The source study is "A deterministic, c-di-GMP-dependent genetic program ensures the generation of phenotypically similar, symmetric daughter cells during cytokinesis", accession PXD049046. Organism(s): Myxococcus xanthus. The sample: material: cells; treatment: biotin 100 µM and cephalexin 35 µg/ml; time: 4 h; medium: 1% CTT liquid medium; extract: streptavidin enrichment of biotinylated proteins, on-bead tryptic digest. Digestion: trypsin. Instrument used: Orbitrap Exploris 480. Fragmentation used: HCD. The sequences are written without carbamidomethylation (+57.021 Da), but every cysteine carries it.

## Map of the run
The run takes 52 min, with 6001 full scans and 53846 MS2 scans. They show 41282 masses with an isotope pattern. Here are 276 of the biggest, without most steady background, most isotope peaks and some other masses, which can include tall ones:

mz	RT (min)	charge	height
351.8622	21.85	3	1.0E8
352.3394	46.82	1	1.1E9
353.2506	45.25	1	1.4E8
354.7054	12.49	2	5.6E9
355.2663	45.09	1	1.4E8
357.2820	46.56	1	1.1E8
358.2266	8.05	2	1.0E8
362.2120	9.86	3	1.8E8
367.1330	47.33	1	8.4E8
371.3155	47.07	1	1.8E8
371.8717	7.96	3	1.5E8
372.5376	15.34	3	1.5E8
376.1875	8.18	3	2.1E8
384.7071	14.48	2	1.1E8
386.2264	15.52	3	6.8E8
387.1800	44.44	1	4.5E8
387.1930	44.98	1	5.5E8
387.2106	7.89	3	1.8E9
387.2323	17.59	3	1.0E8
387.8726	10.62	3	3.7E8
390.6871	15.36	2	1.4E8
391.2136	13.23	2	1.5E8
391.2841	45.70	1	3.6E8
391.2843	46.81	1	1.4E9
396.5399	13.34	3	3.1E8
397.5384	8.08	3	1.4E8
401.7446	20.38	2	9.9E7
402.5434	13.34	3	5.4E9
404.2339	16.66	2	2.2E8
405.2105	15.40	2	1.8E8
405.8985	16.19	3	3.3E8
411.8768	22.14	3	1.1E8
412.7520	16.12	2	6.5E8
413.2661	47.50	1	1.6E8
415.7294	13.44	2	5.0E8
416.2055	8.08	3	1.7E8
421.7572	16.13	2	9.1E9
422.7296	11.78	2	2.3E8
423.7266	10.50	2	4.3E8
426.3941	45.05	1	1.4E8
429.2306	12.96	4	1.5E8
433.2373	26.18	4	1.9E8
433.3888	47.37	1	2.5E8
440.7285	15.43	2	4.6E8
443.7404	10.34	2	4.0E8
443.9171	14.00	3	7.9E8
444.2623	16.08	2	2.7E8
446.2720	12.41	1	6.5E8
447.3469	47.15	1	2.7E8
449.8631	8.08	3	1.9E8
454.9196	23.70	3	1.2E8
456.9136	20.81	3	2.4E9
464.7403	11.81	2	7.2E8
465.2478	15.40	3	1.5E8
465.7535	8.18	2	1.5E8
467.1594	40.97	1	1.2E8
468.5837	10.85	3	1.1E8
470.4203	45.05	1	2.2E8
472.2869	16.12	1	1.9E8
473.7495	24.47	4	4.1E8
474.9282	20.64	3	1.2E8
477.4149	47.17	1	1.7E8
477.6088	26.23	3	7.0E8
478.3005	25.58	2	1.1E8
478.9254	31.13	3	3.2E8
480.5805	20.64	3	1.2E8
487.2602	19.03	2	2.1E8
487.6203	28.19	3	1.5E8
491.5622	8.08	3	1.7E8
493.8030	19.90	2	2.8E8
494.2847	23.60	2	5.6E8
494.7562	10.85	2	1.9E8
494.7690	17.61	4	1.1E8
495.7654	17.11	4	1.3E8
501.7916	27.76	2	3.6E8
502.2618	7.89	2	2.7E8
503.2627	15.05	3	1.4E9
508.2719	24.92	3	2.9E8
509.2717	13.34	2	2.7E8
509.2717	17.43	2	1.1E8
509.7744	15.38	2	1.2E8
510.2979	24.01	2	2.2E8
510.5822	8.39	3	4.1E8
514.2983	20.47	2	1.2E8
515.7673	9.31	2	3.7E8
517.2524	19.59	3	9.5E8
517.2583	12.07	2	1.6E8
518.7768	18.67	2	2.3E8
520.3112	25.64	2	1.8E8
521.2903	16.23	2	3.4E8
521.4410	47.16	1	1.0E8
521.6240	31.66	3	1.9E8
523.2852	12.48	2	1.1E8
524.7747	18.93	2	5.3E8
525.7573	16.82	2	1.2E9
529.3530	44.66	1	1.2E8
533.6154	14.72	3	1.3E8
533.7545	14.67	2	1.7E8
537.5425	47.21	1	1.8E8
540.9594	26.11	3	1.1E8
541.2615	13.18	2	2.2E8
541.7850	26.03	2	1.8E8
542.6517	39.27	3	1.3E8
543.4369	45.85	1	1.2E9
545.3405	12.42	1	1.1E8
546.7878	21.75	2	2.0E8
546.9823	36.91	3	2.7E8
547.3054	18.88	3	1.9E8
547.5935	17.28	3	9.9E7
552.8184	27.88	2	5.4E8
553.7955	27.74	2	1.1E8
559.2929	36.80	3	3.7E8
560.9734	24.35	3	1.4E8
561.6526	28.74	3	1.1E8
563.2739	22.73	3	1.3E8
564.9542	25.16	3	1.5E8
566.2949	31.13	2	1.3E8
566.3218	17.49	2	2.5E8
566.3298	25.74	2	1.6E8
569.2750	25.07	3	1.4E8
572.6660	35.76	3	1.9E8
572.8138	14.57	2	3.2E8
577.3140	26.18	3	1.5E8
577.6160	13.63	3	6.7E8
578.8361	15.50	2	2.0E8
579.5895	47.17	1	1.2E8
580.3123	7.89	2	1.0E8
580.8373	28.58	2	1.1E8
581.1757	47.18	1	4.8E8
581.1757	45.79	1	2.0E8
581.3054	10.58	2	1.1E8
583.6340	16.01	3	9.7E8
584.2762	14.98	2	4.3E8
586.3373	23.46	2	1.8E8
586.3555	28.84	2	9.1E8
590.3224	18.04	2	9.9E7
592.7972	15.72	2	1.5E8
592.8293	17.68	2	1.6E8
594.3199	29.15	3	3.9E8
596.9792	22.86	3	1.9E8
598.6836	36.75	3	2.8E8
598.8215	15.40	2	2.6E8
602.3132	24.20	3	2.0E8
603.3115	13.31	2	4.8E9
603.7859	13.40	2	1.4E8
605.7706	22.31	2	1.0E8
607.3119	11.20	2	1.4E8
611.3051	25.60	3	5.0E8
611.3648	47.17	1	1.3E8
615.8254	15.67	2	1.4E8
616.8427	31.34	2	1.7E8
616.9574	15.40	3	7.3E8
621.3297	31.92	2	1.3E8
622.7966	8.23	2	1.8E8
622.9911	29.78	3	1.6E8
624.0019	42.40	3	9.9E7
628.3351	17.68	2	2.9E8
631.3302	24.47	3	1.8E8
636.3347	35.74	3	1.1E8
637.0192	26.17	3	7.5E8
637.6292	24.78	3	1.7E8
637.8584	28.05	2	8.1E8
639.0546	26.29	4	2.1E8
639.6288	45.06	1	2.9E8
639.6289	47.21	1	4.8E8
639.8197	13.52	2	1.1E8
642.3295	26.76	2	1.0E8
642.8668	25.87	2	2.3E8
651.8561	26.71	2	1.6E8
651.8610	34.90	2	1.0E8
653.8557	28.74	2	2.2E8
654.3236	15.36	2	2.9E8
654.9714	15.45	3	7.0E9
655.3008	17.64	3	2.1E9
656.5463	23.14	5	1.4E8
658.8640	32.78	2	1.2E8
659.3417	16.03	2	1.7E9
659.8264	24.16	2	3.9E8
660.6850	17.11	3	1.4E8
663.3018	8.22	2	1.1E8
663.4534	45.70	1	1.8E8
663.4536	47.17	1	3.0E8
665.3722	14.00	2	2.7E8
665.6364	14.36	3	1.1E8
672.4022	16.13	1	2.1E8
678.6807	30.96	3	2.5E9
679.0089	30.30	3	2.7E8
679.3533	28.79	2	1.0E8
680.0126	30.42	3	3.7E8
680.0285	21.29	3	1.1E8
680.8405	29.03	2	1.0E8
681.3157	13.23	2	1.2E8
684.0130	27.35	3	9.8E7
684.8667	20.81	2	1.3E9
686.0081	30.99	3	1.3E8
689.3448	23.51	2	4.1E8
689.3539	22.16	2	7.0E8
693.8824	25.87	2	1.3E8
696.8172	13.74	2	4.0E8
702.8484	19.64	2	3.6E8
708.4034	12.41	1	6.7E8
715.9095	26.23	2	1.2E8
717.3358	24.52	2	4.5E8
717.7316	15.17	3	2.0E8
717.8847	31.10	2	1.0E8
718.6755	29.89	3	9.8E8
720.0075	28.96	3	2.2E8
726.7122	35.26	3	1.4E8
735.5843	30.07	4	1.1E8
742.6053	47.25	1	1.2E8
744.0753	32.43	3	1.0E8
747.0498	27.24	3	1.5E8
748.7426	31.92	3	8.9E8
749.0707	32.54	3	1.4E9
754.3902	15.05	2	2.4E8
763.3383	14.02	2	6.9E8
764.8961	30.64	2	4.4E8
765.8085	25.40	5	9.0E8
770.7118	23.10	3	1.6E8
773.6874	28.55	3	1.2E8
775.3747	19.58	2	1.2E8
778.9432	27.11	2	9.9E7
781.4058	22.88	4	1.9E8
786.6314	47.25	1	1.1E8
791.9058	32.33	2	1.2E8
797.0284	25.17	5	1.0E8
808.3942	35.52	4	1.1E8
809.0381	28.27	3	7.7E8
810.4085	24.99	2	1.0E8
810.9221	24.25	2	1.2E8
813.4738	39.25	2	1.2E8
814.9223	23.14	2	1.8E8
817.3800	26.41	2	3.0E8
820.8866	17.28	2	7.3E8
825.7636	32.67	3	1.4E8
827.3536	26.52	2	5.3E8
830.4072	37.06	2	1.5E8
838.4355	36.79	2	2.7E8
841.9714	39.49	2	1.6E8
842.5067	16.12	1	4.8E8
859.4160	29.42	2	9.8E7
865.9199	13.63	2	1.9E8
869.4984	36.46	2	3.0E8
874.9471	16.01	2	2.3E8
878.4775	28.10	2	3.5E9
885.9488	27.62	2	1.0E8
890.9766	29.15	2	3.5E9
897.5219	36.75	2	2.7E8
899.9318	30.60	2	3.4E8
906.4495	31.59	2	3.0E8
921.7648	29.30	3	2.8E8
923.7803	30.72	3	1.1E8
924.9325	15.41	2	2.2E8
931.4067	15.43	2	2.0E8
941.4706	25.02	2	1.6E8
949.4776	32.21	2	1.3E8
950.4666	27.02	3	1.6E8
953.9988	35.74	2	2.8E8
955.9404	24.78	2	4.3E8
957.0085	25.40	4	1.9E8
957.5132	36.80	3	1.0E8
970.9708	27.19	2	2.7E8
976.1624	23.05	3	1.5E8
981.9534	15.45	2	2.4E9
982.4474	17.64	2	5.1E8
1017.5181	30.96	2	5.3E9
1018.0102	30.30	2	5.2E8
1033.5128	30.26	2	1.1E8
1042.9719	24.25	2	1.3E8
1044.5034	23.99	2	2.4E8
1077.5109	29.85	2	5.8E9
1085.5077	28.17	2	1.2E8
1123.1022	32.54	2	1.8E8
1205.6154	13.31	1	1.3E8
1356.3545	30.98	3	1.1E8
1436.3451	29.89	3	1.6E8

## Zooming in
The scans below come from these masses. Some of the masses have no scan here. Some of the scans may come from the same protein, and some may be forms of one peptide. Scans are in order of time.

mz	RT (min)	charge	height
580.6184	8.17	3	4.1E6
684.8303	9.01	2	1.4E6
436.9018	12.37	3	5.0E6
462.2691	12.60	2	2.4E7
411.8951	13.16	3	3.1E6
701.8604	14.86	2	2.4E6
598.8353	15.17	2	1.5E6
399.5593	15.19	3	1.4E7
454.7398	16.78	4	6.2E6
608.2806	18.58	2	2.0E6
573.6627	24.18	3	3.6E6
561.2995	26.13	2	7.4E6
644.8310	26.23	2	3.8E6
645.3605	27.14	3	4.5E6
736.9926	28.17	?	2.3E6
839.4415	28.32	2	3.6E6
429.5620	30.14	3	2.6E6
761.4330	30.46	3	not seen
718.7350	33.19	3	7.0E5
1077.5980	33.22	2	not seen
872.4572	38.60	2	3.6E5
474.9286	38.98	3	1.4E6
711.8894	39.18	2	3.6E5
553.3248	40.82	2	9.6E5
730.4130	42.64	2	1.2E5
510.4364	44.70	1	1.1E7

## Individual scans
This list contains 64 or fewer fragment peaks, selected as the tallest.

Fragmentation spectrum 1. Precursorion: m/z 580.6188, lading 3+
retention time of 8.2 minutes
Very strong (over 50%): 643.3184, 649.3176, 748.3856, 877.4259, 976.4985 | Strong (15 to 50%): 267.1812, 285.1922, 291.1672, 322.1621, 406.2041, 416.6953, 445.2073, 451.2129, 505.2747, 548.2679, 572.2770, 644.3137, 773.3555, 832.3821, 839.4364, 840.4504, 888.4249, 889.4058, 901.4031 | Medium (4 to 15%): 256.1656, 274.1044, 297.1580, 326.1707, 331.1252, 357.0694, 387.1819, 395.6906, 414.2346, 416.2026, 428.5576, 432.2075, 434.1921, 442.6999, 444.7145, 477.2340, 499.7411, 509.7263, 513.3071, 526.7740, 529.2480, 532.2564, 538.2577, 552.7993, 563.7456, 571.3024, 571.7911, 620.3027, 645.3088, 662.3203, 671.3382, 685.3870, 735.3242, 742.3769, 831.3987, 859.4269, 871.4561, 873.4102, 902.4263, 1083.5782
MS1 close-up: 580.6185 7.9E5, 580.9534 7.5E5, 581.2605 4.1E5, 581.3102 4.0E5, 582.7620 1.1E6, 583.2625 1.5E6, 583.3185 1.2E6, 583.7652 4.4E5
Leading candidate: NTRTDGQQPVPQENR
How sure: 0.90
Competing matches: none close
Source protein: Cytochrome c (HNV28_24375, A0A7Y4IMN0)
Identified fragments:
643.3184 → y5
839.4364 → y7
901.4031 → b8
322.1621 → y5^2
451.2129 → b8^2
773.3555 → b7
442.6999 → b8-NH3^2
742.3769 → y6
387.1819 → b7^2
499.7411 → b9^2
Likely interfering peptide: GKVEVTAADGSK, 2+, precursor 581.31. Ions: b3 285.1922, y3 291.1672, b4 414.2346, y5 477.2340, b5 513.3071, y6 548.2679, y7 649.3176, b7 685.3870, y8 748.3856, b9 871.4561, y9 877.4259, y10 976.4985

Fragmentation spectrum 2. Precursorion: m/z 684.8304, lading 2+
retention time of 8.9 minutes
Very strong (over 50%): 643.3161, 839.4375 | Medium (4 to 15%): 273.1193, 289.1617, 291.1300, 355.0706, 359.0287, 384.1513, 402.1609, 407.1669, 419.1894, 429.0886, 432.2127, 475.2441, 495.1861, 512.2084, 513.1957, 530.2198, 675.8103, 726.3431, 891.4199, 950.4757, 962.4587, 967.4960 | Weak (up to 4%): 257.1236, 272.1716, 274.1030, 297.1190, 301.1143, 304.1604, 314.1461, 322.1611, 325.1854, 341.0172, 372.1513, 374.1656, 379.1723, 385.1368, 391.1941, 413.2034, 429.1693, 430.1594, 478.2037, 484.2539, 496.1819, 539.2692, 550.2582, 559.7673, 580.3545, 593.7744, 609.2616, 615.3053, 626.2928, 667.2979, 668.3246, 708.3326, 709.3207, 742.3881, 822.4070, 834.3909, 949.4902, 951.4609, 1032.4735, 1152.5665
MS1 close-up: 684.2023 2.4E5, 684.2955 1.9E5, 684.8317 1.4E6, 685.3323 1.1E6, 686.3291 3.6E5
Against scan 1, the neutral mass is about 371.19 Da lighter. Recurring here: that scan's y5, y6 and y7. Moved by the same mass: scan 1's b7 to 402.1609 (b4 here), b8 to 530.2198 (b5 here).
Leading candidate: TDGQQPVPQENR
How sure: 0.99
Competing matches: none close
Source protein: Cytochrome c (HNV28_24375, A0A7Y4IMN0)
Identified fragments:
839.4375 → y7
643.3161 → y5
402.1609 → b4
530.2198 → b5
967.4960 → y8
950.4757 → y8-NH3
384.1513 → b4-H2O
512.2084 → b5-H2O
475.2441 → y8-H2O^2
289.1617 → y2
726.3431 → b7
513.1957 → b5-NH3
742.3881 → y6
822.4070 → y7-NH3
301.1143 → internal DGQ
951.4609 → b9
626.2928 → y5-NH3
708.3326 → b7-H2O
314.1461 → internal GQQ
374.1656 → a4
709.3207 → b7-NH3
484.2539 → y8^2
539.2692 → y9-H2O^2
385.1368 → b4-NH3
257.1236 → internal QQ
1152.5665 → y10
949.4902 → y8-H2O
325.1854 → internal QPV
372.1513 → internal QEN
609.2616 → b6-H2O
274.1030 → b3

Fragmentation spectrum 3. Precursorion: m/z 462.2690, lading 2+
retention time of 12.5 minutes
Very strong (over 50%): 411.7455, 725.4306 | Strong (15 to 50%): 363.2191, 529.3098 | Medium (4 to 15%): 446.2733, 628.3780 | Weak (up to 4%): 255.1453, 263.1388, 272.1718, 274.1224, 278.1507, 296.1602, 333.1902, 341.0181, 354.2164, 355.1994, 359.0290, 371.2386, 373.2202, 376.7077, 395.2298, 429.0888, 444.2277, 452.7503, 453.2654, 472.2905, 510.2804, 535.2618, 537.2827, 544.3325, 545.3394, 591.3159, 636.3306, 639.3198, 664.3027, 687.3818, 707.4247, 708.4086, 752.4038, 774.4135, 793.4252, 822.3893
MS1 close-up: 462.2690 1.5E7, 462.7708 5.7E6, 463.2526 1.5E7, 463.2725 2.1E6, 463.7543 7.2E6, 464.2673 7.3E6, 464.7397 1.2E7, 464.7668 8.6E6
Leading candidate: TPPVGTVPR
How sure: 0.99
Competing matches: none close
Source protein: Cytochrome c (HNV28_24375, A0A7Y4IMN0)
Identified fragments:
725.4306 → y7
411.7455 → y8^2
529.3098 → y5
363.2191 → y7^2
628.3780 → y6
272.1718 → y2
453.2654 → precursor-H2O^2
296.1602 → b3
255.1453 → y2-NH3
472.2905 → y4
707.4247 → y7-H2O
278.1507 → b3-H2O
354.2164 → y3-NH3
708.4086 → y7-NH3
371.2386 → y3
355.1994 → internal PVGT
395.2298 → b4
Likely interfering peptide: GLLEHPTR, 2+, precursor 461.76. Ions: y3 373.2202, y4 510.2804, y5 639.3198, y6 752.4038

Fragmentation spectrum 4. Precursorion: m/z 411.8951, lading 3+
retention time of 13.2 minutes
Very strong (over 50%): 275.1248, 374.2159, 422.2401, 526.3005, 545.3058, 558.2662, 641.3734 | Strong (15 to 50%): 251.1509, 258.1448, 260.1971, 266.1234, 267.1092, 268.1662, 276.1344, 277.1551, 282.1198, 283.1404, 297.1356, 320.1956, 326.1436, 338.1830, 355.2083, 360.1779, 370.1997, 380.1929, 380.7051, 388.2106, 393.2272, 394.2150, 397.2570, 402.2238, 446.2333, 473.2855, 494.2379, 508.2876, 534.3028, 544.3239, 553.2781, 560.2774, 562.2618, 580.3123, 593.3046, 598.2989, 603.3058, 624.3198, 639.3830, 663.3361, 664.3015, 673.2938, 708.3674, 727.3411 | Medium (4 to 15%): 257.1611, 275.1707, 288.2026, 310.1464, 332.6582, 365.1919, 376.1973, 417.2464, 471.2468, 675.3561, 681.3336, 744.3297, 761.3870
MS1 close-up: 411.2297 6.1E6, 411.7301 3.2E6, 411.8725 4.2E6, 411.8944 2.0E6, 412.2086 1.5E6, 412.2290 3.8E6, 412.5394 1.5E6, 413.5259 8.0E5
Leading candidate: DIQHVPAVQAR
How sure: 0.90
Competing matches: none close
Source protein: ABC3 transporter permease C-terminal domain-containing protein (MXAN_2428, Q1D9M5)
Identified fragments:
641.3734 → y6
374.2159 → y3
593.3046 → b5
473.2855 → y4
544.3239 → y5
494.2379 → b4
761.3870 → b7
Likely interfering peptide: KHETNAMFQK, 3+, precursor 411.87. Ions: y2 275.1707, y3 422.2401, y4 553.2781, y5 624.3198, b6 681.3336

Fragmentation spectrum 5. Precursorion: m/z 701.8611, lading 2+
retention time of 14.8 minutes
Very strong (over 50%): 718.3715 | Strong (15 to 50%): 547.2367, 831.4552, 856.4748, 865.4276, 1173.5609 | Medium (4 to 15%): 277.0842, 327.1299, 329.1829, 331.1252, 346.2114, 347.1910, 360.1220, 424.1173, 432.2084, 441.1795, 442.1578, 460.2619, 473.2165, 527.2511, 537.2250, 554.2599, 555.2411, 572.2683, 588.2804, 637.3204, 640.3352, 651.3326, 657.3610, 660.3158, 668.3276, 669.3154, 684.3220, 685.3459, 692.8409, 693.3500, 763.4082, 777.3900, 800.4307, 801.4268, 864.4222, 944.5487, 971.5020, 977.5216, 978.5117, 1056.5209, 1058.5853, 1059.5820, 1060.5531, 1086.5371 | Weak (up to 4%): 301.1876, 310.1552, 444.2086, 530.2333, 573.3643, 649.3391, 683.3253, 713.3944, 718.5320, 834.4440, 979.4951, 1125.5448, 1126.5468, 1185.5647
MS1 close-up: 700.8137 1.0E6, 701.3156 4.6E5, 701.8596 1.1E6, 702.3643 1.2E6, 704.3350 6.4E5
Leading candidate: TKSDDPGELIEAK
How sure: 0.90
Competing matches: none close
Source protein: Amidohydrolase-related domain-containing protein (MXAN_5572, Q1D0W2)
Identified fragments:
856.4748 → y8
1173.5609 → y11
547.2367 → b5
651.3326 → y12^2
693.3500 → precursor-NH3^2
971.5020 → y9
329.1829 → y3-H2O
432.2084 → b4
1056.5209 → b10
1086.5371 → y10
347.1910 → y3
1185.5647 → b11
573.3643 → y5

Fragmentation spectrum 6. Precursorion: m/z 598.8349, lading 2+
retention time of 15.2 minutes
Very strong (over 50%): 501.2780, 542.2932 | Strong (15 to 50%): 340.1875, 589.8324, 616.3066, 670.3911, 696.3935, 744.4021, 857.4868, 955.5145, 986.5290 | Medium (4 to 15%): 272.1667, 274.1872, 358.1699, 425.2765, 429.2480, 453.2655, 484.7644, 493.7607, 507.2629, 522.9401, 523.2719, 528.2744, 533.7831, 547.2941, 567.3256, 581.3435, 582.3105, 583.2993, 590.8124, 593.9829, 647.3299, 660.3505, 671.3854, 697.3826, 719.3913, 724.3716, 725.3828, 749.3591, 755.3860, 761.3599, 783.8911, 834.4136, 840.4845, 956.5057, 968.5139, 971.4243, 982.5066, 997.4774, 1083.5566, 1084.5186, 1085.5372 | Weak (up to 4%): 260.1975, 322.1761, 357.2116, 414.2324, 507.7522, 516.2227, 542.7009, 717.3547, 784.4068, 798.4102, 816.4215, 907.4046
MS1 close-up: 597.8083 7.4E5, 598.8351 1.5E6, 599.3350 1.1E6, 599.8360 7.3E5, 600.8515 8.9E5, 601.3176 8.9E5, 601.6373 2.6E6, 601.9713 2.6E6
Leading candidate: LPELKDPTQR
How sure: 0.99
Competing matches: none close
Source protein: Cytochrome c (HNV28_24375, A0A7Y4IMN0)
Identified fragments:
542.2932 → y9^2
501.2780 → y4
340.1875 → b3
616.3066 → y5
986.5290 → y8
857.4868 → y7
744.4021 → y6
696.3935 → b6
589.8324 → precursor-H2O^2
484.7644 → y8-H2O^2
533.7831 → y9-NH3^2
429.2480 → y7^2
968.5139 → y8-H2O
322.1761 → b3-H2O
357.2116 → internal LKD

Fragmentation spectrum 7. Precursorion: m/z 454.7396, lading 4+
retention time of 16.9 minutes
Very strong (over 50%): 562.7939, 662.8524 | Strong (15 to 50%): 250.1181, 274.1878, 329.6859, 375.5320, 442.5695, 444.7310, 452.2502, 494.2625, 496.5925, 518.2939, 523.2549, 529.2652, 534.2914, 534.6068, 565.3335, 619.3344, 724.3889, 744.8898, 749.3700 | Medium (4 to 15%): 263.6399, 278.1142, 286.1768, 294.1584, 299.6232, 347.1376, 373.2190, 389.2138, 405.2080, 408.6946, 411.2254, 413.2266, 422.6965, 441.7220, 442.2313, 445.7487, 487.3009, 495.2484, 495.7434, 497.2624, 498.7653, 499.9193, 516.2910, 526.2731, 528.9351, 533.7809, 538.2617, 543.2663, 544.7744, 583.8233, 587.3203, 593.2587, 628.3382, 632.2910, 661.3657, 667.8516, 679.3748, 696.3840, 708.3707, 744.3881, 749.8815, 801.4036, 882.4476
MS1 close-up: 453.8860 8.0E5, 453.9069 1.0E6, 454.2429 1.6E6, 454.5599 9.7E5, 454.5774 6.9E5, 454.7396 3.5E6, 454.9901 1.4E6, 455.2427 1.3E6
Leading candidate: TINYSIHVTEERPTR
How sure: 0.99
Competing matches: none close
Source protein: Cyclase/dehydrase (MXAN_4454, Q1D3Z8)
Identified fragments:
662.8524 → y11^2
562.7939 → y9^2
494.2625 → y8^2
329.6859 → y5^2
619.3344 → y10^2
534.6068 → y13^3
496.5925 → y12^3
375.5320 → y9^3
744.8898 → y12^2+i
444.7310 → y7^2
744.3881 → y12^2
413.2266 → y10^3
373.2190 → y3
801.4036 → y13^2
Likely interfering peptide: GHVALGEGLHDVR, 3+, precursor 453.91. Ions: y2 274.1878, b3 294.1584, y3 389.2138, y4 526.2731, y6 696.3840, y8 882.4476

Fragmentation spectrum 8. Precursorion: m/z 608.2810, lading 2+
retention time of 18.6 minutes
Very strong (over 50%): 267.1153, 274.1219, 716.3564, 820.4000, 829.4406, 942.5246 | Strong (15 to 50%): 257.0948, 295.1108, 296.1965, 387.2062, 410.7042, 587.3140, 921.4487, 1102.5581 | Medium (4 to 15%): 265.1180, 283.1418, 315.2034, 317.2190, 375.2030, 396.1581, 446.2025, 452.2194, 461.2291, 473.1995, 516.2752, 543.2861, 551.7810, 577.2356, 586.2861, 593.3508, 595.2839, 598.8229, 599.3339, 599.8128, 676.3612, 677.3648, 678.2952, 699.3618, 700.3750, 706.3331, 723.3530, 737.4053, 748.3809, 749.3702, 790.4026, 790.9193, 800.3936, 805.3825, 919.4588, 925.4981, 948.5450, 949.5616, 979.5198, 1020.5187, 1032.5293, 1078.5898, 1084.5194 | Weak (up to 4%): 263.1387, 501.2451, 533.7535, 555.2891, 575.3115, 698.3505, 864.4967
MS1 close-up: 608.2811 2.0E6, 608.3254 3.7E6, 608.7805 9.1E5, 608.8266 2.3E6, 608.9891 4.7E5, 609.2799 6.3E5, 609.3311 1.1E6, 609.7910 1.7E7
Leading candidate: MYTPQGYMPK
How sure: 0.99
Competing matches: none close
Source protein: Amidohydrolase-related domain-containing protein (MXAN_5572, Q1D0W2)
Identified fragments:
267.1153 → a2
820.4000 → y7
921.4487 → y8
410.7042 → y7^2
295.1108 → b2
396.1581 → b3
461.2291 → y8^2
1084.5194 → y9
452.2194 → y8-H2O^2
595.2839 → y5
723.3530 → y6
706.3331 → y6-NH3
375.2030 → y3
678.2952 → b6
446.2025 → internal PQGY
283.1418 → internal PQG
533.7535 → y9-H2O^2
Likely interfering peptide: ICLIEASNAPK, 2+, precursor 608.32. Ions: b2 274.1219, y3 315.2034, b3 387.2062, y5 516.2752, y6 587.3140, y7 716.3564, y8 829.4406, y9 942.5246, y10 1102.5581

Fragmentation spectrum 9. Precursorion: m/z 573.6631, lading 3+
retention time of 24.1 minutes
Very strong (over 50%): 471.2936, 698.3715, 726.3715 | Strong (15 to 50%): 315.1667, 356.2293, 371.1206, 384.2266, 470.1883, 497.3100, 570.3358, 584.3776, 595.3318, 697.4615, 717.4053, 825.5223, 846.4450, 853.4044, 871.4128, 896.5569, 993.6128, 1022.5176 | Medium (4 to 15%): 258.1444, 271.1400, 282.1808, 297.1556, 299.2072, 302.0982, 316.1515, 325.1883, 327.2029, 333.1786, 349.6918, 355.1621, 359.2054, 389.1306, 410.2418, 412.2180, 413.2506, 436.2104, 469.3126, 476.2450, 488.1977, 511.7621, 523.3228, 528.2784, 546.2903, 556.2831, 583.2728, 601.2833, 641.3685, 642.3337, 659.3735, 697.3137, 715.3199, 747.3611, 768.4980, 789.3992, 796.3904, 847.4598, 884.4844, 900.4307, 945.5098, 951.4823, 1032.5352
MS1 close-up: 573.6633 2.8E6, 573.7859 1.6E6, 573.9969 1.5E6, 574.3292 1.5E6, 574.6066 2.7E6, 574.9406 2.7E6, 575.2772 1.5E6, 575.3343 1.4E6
Leading candidate: VRPAGGGMPAGALLPQVK
How sure: 0.90
Competing matches: none close
Source protein: Iron-sulfur cluster carrier protein (apbC, A0A4Y6CAK1)
Identified fragments:
726.3715 → b8
471.2936 → y4
497.3100 → y10^2
825.5223 → y8
595.3318 → b7
896.5569 → y9
584.3776 → y5
697.4615 → y6
356.2293 → y3-H2O
1022.5176 → b12
993.6128 → y10
325.1883 → internal PQV
297.1556 → internal PAGA
476.2450 → b11^2
951.4823 → b11
410.2418 → internal PAGAL
412.2180 → b9^2
768.4980 → y7
511.7621 → b12^2
523.3228 → internal PAGALL

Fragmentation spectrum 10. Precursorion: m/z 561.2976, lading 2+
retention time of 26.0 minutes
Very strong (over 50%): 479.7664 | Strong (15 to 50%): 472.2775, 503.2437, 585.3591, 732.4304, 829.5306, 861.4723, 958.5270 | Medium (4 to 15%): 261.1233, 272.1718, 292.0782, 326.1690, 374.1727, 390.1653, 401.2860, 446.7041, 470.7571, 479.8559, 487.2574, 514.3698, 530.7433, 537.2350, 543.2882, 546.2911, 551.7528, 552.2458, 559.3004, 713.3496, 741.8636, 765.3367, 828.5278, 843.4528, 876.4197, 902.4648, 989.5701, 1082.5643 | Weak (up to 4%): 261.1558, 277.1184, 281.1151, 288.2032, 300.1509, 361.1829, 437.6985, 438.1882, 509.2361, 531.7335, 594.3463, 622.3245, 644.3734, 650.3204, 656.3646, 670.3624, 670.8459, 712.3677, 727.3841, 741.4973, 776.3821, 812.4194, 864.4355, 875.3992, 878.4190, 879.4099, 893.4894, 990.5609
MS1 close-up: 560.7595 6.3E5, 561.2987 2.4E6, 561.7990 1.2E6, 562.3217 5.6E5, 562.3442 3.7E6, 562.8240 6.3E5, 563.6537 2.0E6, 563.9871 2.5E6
Leading candidate: YPEFLPEVK
How sure: 0.99
Competing matches: none close
Source protein: Cyclase/dehydrase (MXAN_4454, Q1D3Z8)
Identified fragments:
479.7664 → y8^2
472.2775 → y4
861.4723 → y7
732.4304 → y6
958.5270 → y8
585.3591 → y5
261.1233 → b2
374.1727 → internal PEF
487.2574 → internal PEFL
713.3496 → internal PEFLPE
390.1653 → b3
326.1690 → internal PEV
876.4197 → b7
470.7571 → y8-H2O^2
537.2350 → b4
650.3204 → b5
509.2361 → a4
622.3245 → a5
277.1184 → internal EF

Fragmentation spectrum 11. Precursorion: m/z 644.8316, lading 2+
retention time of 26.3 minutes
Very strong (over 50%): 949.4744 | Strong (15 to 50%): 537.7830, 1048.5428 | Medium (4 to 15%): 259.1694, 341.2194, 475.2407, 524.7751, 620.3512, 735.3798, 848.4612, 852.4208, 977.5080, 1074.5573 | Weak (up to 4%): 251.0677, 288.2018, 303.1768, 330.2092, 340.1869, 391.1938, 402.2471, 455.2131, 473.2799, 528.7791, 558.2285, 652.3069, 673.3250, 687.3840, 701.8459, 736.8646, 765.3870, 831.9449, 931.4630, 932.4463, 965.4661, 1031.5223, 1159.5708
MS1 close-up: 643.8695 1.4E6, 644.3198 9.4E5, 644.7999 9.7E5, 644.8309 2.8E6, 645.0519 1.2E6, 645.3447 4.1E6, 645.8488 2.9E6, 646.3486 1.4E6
Leading candidate: DVPELDFAVQR
How sure: 0.99
Competing matches: none close
Source protein: ABC3 transporter permease C-terminal domain-containing protein (MXAN_2428, Q1D9M5)
Identified fragments:
537.7830 → y9^2
848.4612 → y7
1074.5573 → y9
735.3798 → y6
620.3512 → y5
977.5080 → y8
455.2131 → internal PELD
340.1869 → internal PEL
473.2799 → y4
528.7791 → y9-H2O^2
402.2471 → y3
303.1768 → y2

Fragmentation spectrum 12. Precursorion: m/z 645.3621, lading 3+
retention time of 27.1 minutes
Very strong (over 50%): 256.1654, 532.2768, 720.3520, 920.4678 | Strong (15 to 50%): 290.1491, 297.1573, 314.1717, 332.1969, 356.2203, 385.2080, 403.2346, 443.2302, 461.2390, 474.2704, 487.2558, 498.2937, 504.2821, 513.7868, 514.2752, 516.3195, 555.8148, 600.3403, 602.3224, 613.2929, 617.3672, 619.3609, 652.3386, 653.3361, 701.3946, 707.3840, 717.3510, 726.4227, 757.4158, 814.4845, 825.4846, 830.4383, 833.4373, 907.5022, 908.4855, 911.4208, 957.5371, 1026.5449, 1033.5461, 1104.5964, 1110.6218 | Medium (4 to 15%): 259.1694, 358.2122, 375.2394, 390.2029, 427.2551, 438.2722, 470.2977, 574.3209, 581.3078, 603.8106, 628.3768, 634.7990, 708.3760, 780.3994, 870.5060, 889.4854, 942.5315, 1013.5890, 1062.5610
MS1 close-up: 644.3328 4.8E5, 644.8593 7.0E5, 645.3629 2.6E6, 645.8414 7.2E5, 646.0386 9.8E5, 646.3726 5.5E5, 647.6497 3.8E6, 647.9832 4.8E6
Leading candidate: VRGAPPELSPVLDAEGLGR selected as M+1
How sure: 0.60
Competing matches: none close
Source protein: AAA family ATPase (BHS09_32540, A0AAE6KWT4), if the peptide is right
Identified fragments:
600.3403 → b12-NH3^2
1026.5449 → y10
707.3840 → b7
907.5022 → b9
830.4383 → y8
717.3510 → y7
908.4855 → y18-H2O^2
757.4158 → b15-H2O^2
513.7868 → y10^2
602.3224 → y6
889.4854 → b9-H2O

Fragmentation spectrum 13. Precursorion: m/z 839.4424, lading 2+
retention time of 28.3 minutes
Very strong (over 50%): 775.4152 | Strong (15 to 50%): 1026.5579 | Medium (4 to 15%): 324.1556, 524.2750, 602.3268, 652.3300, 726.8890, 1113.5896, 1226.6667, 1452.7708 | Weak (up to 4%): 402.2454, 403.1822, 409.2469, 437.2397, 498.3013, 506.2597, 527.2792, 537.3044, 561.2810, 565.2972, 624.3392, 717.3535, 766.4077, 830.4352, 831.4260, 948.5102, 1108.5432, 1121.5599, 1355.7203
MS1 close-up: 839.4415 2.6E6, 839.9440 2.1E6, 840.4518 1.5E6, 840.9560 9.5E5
Leading candidate: GAPPELSPVLDAEGLGR
How sure: 0.99
Competing matches: none close
Source protein: AAA family ATPase (BHS09_32540, A0AAE6KWT4)
Identified fragments:
775.4152 → y15^2
1026.5579 → y10
1452.7708 → y14
1113.5896 → y11
602.3268 → y6
324.1556 → internal PPE
524.2750 → internal PPELS
1226.6667 → y12
726.8890 → y14^2
652.3300 → b7
437.2397 → internal PPEL
565.2972 → b6
766.4077 → y15-H2O^2
402.2454 → y4
830.4352 → y8
1355.7203 → y13
624.3392 → a7
537.3044 → a6
717.3535 → y7

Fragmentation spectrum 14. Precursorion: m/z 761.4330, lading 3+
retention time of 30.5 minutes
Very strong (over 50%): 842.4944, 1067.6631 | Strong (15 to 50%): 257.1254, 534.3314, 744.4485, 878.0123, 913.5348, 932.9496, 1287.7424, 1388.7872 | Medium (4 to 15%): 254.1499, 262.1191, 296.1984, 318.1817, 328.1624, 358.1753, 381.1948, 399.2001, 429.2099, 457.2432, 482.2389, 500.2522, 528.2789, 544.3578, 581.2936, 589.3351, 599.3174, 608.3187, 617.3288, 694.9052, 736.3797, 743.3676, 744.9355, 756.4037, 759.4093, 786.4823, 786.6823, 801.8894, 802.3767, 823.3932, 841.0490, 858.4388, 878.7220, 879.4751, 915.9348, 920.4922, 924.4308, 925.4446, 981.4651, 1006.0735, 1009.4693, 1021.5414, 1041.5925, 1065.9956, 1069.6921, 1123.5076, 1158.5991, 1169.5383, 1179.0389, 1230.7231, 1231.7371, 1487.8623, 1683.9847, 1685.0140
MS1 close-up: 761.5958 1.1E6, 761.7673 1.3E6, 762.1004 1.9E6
Leading candidate: VTAGQAAPVVTGYPAILEQIRK
How sure: 0.99
Competing matches: none close
Source protein: ABC3 transporter permease C-terminal domain-containing protein (MXAN_2428, Q1D9M5)
Identified fragments:
842.4944 → y15^2
1067.6631 → y9
878.0123 → y16^2
1388.7872 → y12
913.5348 → y17^2
1287.7424 → y11
534.3314 → y9^2
257.1254 → internal AGQ
296.1984 → internal PVV
617.3288 → internal PVVTGY
254.1499 → b3-H2O
786.4823 → y6
328.1624 → internal AGQA
1683.9847 → y15
1487.8623 → y13
599.3174 → b7
1041.5925 → y20^2
694.9052 → y12^2
1231.7371 → y10+i
1230.7231 → y10
457.2432 → b5
358.1753 → internal TAGQ
544.3578 → y4
528.2789 → b6
1006.0735 → y19^2

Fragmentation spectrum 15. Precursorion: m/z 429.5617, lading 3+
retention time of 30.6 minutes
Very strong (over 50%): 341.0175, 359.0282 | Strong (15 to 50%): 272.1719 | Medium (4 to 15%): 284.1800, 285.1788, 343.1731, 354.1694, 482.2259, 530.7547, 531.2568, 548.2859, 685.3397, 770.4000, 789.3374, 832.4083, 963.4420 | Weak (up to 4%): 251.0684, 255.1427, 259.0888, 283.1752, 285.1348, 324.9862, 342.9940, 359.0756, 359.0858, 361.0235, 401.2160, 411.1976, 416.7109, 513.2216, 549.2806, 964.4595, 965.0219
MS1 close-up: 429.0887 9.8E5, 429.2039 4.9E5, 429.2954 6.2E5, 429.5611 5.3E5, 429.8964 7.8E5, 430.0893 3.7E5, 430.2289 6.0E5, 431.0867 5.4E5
Leading candidate: LLPMFHFEPR
How sure: 0.99
Competing matches: none close
Source protein: Amidohydrolase-related domain-containing protein (MXAN_5572, Q1D0W2)
Identified fragments:
272.1719 → y2
548.2859 → y4
531.2568 → y4-NH3
530.7547 → y8^2
685.3397 → y5
832.4083 → y6
482.2259 → y7^2
343.1731 → y5^2
963.4420 → y7
354.1694 → y8^3
789.3374 → internal PMFHFE
401.2160 → y3
416.7109 → y6^2
255.1427 → y2-NH3

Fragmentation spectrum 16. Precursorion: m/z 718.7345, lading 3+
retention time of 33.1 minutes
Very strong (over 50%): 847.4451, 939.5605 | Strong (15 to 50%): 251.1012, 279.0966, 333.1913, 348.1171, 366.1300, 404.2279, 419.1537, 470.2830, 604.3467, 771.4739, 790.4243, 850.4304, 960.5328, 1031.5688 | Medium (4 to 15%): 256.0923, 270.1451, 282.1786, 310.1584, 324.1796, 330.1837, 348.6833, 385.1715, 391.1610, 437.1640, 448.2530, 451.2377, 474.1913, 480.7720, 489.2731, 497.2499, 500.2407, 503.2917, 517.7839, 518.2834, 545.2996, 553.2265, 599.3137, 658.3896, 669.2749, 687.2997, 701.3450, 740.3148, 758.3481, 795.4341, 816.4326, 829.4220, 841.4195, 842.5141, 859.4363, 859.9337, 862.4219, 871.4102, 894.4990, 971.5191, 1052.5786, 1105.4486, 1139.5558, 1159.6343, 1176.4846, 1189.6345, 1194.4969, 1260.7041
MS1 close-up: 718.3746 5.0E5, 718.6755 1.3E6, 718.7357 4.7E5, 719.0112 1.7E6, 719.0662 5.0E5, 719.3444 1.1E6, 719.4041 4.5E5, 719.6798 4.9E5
Against scan 14, this peptide measures about 128.10 Da lighter. Shared peaks include that scan's b7. Moved by the same mass, divided by the ion's charge: that scan's y6 to 658.3896 (y5 here), y9 to 939.5605 (y8 here), y9^2 to 470.2830 (y8^2 here), y11 to 1159.6343 (y10 here), y12 to 1260.7041 (y11 here).
Leading candidate: VTAGQAAPVVTGYPAILEQIR
How sure: 0.99
Competing matches: none close
Source protein: ABC3 transporter permease C-terminal domain-containing protein (MXAN_2428, Q1D9M5)
Identified fragments:
939.5605 → y8
470.2830 → y8^2
771.4739 → y6
658.3896 → y5
599.3137 → b7
795.4341 → b9
545.2996 → y4
842.5141 → y7
1052.5786 → b12
1260.7041 → y11
1159.6343 → y10
282.1786 → internal PAI
894.4990 → b10
Likely interfering peptide: YDSAPATDGSGTALGWTVAWK, 3+, precursor 718.68. Ions: b2 279.0966, y2 333.1913, b3 366.1300, y3 404.2279, b4 437.1640, y5 604.3467, y6 790.4243, y7 847.4451, y8 960.5328, y9 1031.5688, y11 1189.6345, b13 1194.4969

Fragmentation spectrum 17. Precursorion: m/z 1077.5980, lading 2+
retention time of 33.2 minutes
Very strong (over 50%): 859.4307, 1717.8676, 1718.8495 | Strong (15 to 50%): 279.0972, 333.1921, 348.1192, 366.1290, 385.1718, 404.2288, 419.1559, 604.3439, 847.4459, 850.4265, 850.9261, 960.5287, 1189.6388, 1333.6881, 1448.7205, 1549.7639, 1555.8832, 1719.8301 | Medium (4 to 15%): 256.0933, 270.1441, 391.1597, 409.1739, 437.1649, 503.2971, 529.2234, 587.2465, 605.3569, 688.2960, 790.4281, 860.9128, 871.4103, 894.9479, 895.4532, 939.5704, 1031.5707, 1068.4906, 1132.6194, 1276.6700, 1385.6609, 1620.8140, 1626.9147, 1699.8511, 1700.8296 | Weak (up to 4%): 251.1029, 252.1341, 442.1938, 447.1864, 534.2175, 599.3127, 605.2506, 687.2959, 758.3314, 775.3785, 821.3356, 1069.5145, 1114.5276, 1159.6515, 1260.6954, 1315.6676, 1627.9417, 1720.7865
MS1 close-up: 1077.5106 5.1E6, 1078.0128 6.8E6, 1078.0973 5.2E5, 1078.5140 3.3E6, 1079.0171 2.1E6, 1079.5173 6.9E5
The same neutral mass as scan 16, in a different charge state and at about the same time. Recurring here: scan 16's b7, y8, y10 and y11.
Leading candidate: VTAGQAAPVVTGYPAILEQIR
How sure: 0.90
Competing matches: none close
Source protein: ABC3 transporter permease C-terminal domain-containing protein (MXAN_2428, Q1D9M5)
Identified fragments:
1555.8832 → y14
939.5704 → y8
1626.9147 → y15
1260.6954 → y11
1159.6515 → y10
599.3127 → b7
Likely interfering peptide: YDSAPATDGSGTALGWTVAWK, 2+, precursor 1077.51. Ions: b2 279.0972, y2 333.1921, b3 366.1290, y3 404.2288, b4 437.1649, y4 503.2971, b5 534.2175, y5 604.3439, y6 790.4281, b8 821.3356, y7 847.4459, y8 960.5287, y9 1031.5707, y10 1132.6194, y11 1189.6388, y12 1276.6700, y13 1333.6881, y14 1448.7205, y15 1549.7639

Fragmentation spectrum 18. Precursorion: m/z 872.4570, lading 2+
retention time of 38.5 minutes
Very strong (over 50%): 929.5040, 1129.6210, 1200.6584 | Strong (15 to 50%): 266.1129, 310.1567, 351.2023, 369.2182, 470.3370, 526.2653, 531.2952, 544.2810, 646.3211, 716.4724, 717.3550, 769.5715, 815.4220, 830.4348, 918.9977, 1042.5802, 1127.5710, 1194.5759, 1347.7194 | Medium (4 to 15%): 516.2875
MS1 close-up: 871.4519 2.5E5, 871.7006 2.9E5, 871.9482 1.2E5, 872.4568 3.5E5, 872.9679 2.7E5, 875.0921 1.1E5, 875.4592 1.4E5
Leading candidate: EGPLFASLVLADEINR
How sure: 0.90
Competing matches: none close
Source protein: AAA family ATPase (BHS09_32540, A0AAE6KWT4)
Identified fragments:
1200.6584 → y11
1129.6210 → y10
929.5040 → y8
1347.7194 → y12
717.3550 → y6
830.4348 → y7
1042.5802 → y9
646.3211 → y5
266.1129 → b3-H2O
526.2653 → b5-H2O
815.4220 → b8
544.2810 → b5
531.2952 → y4

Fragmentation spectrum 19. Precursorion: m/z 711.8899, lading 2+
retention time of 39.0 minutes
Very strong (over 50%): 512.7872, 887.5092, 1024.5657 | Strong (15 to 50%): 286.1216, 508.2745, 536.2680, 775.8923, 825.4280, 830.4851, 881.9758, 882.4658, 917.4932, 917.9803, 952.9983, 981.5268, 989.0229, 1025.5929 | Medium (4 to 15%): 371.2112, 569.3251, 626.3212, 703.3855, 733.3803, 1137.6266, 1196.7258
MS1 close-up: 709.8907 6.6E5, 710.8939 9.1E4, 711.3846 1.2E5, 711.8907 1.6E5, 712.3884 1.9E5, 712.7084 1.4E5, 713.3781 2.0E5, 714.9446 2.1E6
Leading candidate: GPMLHGALMQLVR
How sure: 0.90
Competing matches: none close
Source protein: Iron-sulfur cluster carrier protein (apbC, A0A4Y6CAK1)
Identified fragments:
887.5092 → y8
1024.5657 → y9
512.7872 → y9^2
536.2680 → b5
286.1216 → b3
830.4851 → y7
569.3251 → y10^2
703.3855 → precursor-NH3^2

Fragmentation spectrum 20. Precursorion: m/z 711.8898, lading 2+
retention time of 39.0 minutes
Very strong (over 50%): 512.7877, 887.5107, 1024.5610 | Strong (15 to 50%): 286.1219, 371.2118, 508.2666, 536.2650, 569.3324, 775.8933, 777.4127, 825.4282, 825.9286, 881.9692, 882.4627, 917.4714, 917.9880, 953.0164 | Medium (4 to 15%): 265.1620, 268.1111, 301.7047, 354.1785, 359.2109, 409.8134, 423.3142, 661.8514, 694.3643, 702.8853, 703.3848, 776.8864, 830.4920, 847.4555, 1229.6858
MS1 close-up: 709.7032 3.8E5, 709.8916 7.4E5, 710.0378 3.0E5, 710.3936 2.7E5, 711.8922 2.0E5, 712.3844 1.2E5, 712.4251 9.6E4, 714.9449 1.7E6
Same precursor as scan 19 and at about the same time. The peaks in common include that scan's b3, b5, y7, y8, y9, y9^2 and y10^2.
Leading candidate: GPMLHGALMQLVR
How sure: 0.90
Competing matches: none close
Source protein: Iron-sulfur cluster carrier protein (apbC, A0A4Y6CAK1)
Identified fragments:
887.5107 → y8
512.7877 → y9^2
1024.5610 → y9
569.3324 → y10^2
286.1219 → b3
536.2650 → b5
508.2666 → a5
777.4127 → b8
830.4920 → y7
703.3848 → precursor-NH3^2
702.8853 → precursor-H2O^2
268.1111 → b3-H2O

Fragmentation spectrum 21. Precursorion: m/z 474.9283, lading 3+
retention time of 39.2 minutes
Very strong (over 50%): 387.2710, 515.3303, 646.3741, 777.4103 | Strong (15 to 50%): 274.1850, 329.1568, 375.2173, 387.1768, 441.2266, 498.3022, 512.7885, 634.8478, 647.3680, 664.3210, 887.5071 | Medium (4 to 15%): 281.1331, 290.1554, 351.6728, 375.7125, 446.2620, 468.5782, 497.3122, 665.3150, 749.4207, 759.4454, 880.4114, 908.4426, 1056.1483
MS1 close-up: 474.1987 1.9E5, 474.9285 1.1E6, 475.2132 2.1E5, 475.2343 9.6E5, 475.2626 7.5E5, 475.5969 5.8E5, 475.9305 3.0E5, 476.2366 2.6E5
The same neutral mass as scan 20, in a different charge state and at about the same time. Shared peaks include scan 20's b8, y8 and y9^2.
Leading candidate: GPMLHGALMQLVR
How sure: 0.99
Competing matches: none close
Source protein: Iron-sulfur cluster carrier protein (apbC, A0A4Y6CAK1)
Identified fragments:
515.3303 → y4
387.2710 → y3
777.4103 → b8
646.3741 → y5
512.7885 → y9^2
664.3210 → b7
498.3022 → y4-NH3
887.5071 → y8
634.8478 → y11^2
274.1850 → y2
908.4426 → b9
759.4454 → y6

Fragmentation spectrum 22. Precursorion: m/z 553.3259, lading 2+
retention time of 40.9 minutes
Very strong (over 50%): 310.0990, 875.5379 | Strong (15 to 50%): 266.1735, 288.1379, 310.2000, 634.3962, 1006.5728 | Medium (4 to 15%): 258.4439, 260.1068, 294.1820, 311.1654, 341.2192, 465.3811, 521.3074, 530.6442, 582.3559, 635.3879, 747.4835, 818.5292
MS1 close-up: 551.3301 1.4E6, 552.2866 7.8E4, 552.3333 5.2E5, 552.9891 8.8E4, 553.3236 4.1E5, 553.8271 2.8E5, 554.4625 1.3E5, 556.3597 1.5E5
Leading candidate: VMGAILNLFK
How sure: 0.99
Competing matches: none close
Source protein: Zf-TFIIB domain-containing protein (HNV28_30685, A0A7Y4JJ79)
Identified fragments:
875.5379 → y8
288.1379 → b3
1006.5728 → y9
634.3962 → y5
747.4835 → y6
521.3074 → y4
818.5292 → y7
341.2192 → internal ILN
294.1820 → y2
260.1068 → internal MGA

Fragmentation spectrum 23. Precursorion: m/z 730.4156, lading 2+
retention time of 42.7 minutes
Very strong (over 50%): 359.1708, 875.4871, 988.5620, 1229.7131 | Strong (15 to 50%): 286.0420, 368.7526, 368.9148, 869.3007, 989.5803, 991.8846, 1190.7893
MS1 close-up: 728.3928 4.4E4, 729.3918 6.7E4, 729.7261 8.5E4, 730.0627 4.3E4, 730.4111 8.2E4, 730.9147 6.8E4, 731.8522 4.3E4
Leading candidate: VMGAILNLFK[+226.0776]K
How sure: 0.35
Competing matches: none close
Source protein: Zf-TFIIB domain-containing protein (HNV28_30685, A0A7Y4JJ79), if the peptide is right
Identified fragments:
988.5620 → y6
1229.7131 → y9
875.4871 → y5
359.1708 → b4

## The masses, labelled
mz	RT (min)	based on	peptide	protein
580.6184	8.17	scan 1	NTRTDGQQPVPQENR	Cytochrome c (A0A7Y4IMN0)
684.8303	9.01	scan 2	TDGQQPVPQENR	Cytochrome c (A0A7Y4IMN0)
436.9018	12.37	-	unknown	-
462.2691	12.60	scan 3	TPPVGTVPR	Cytochrome c (A0A7Y4IMN0)
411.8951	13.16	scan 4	DIQHVPAVQAR	ABC3 transporter permease C-terminal domain-containing protein (Q1D9M5)
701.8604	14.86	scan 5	TKSDDPGELIEAK	Amidohydrolase-related domain-containing protein (Q1D0W2)
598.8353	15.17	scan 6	LPELKDPTQR	Cytochrome c (A0A7Y4IMN0)
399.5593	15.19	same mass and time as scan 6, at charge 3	LPELKDPTQR	Cytochrome c (A0A7Y4IMN0)
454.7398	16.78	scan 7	TINYSIHVTEERPTR	Cyclase/dehydrase (Q1D3Z8)
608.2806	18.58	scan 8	MYTPQGYMPK	Amidohydrolase-related domain-containing protein (Q1D0W2)
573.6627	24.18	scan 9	VRPAGGGMPAGALLPQVK	apbC
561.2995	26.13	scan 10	YPEFLPEVK	Cyclase/dehydrase (Q1D3Z8)
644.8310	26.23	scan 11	DVPELDFAVQR	ABC3 transporter permease C-terminal domain-containing protein (Q1D9M5)
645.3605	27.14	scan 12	VRGAPPELSPVLDAEGLGR selected as M+1 (uncertain)	AAA family ATPase (A0AAE6KWT4), if the peptide is right
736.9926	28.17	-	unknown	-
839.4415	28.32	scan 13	GAPPELSPVLDAEGLGR	AAA family ATPase (A0AAE6KWT4)
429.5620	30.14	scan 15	LLPMFHFEPR	Amidohydrolase-related domain-containing protein (Q1D0W2)
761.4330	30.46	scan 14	VTAGQAAPVVTGYPAILEQIRK	ABC3 transporter permease C-terminal domain-containing protein (Q1D9M5)
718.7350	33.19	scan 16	VTAGQAAPVVTGYPAILEQIR	ABC3 transporter permease C-terminal domain-containing protein (Q1D9M5)
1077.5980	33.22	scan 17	VTAGQAAPVVTGYPAILEQIR	ABC3 transporter permease C-terminal domain-containing protein (Q1D9M5)
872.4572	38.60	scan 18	EGPLFASLVLADEINR	AAA family ATPase (A0AAE6KWT4)
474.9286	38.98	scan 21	GPMLHGALMQLVR	apbC
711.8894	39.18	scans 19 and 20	GPMLHGALMQLVR	apbC
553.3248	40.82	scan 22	VMGAILNLFK	Zf-TFIIB domain-containing protein (A0A7Y4JJ79)
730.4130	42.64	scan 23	VMGAILNLFK[+226.0776]K (only a guess)	Zf-TFIIB domain-containing protein (A0A7Y4JJ79), if the peptide is right
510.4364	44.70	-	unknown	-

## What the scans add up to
- Scans 1, 2, 3 and 6: 4 peptides of Cytochrome c (HNV28_24375, A0A7Y4IMN0). These scans cover residues 49-57, 63-72 and 183-197 of its 197 residues.
- Scans 4, 11, 14, 16 and 17: 4 peptides of ABC3 transporter permease C-terminal domain-containing protein (MXAN_2428, Q1D9M5). These scans cover residues 67-99 and 226-236 of its 433 residues.
- Scans 5, 8 and 15: 3 peptides of Amidohydrolase-related domain-containing protein (MXAN_5572, Q1D0W2). These scans cover residues 243-255, 283-292 and 321-330 of its 669 residues.
- Scans 7 and 10: 2 peptides of Cyclase/dehydrase (MXAN_4454, Q1D3Z8). These scans cover residues 27-35 and 58-72 of its 141 residues.
- Scans 9, 19, 20 and 21: 2 peptides of Iron-sulfur cluster carrier protein (apbC, A0A4Y6CAK1). These scans cover residues 82-99 and 189-201 of its 361 residues.
- Scans 13 and 18: 2 peptides of AAA family ATPase (BHS09_32540, A0AAE6KWT4). These scans cover residues 90-105 and 185-201 of its 316 residues. Scan 12 may belong here too.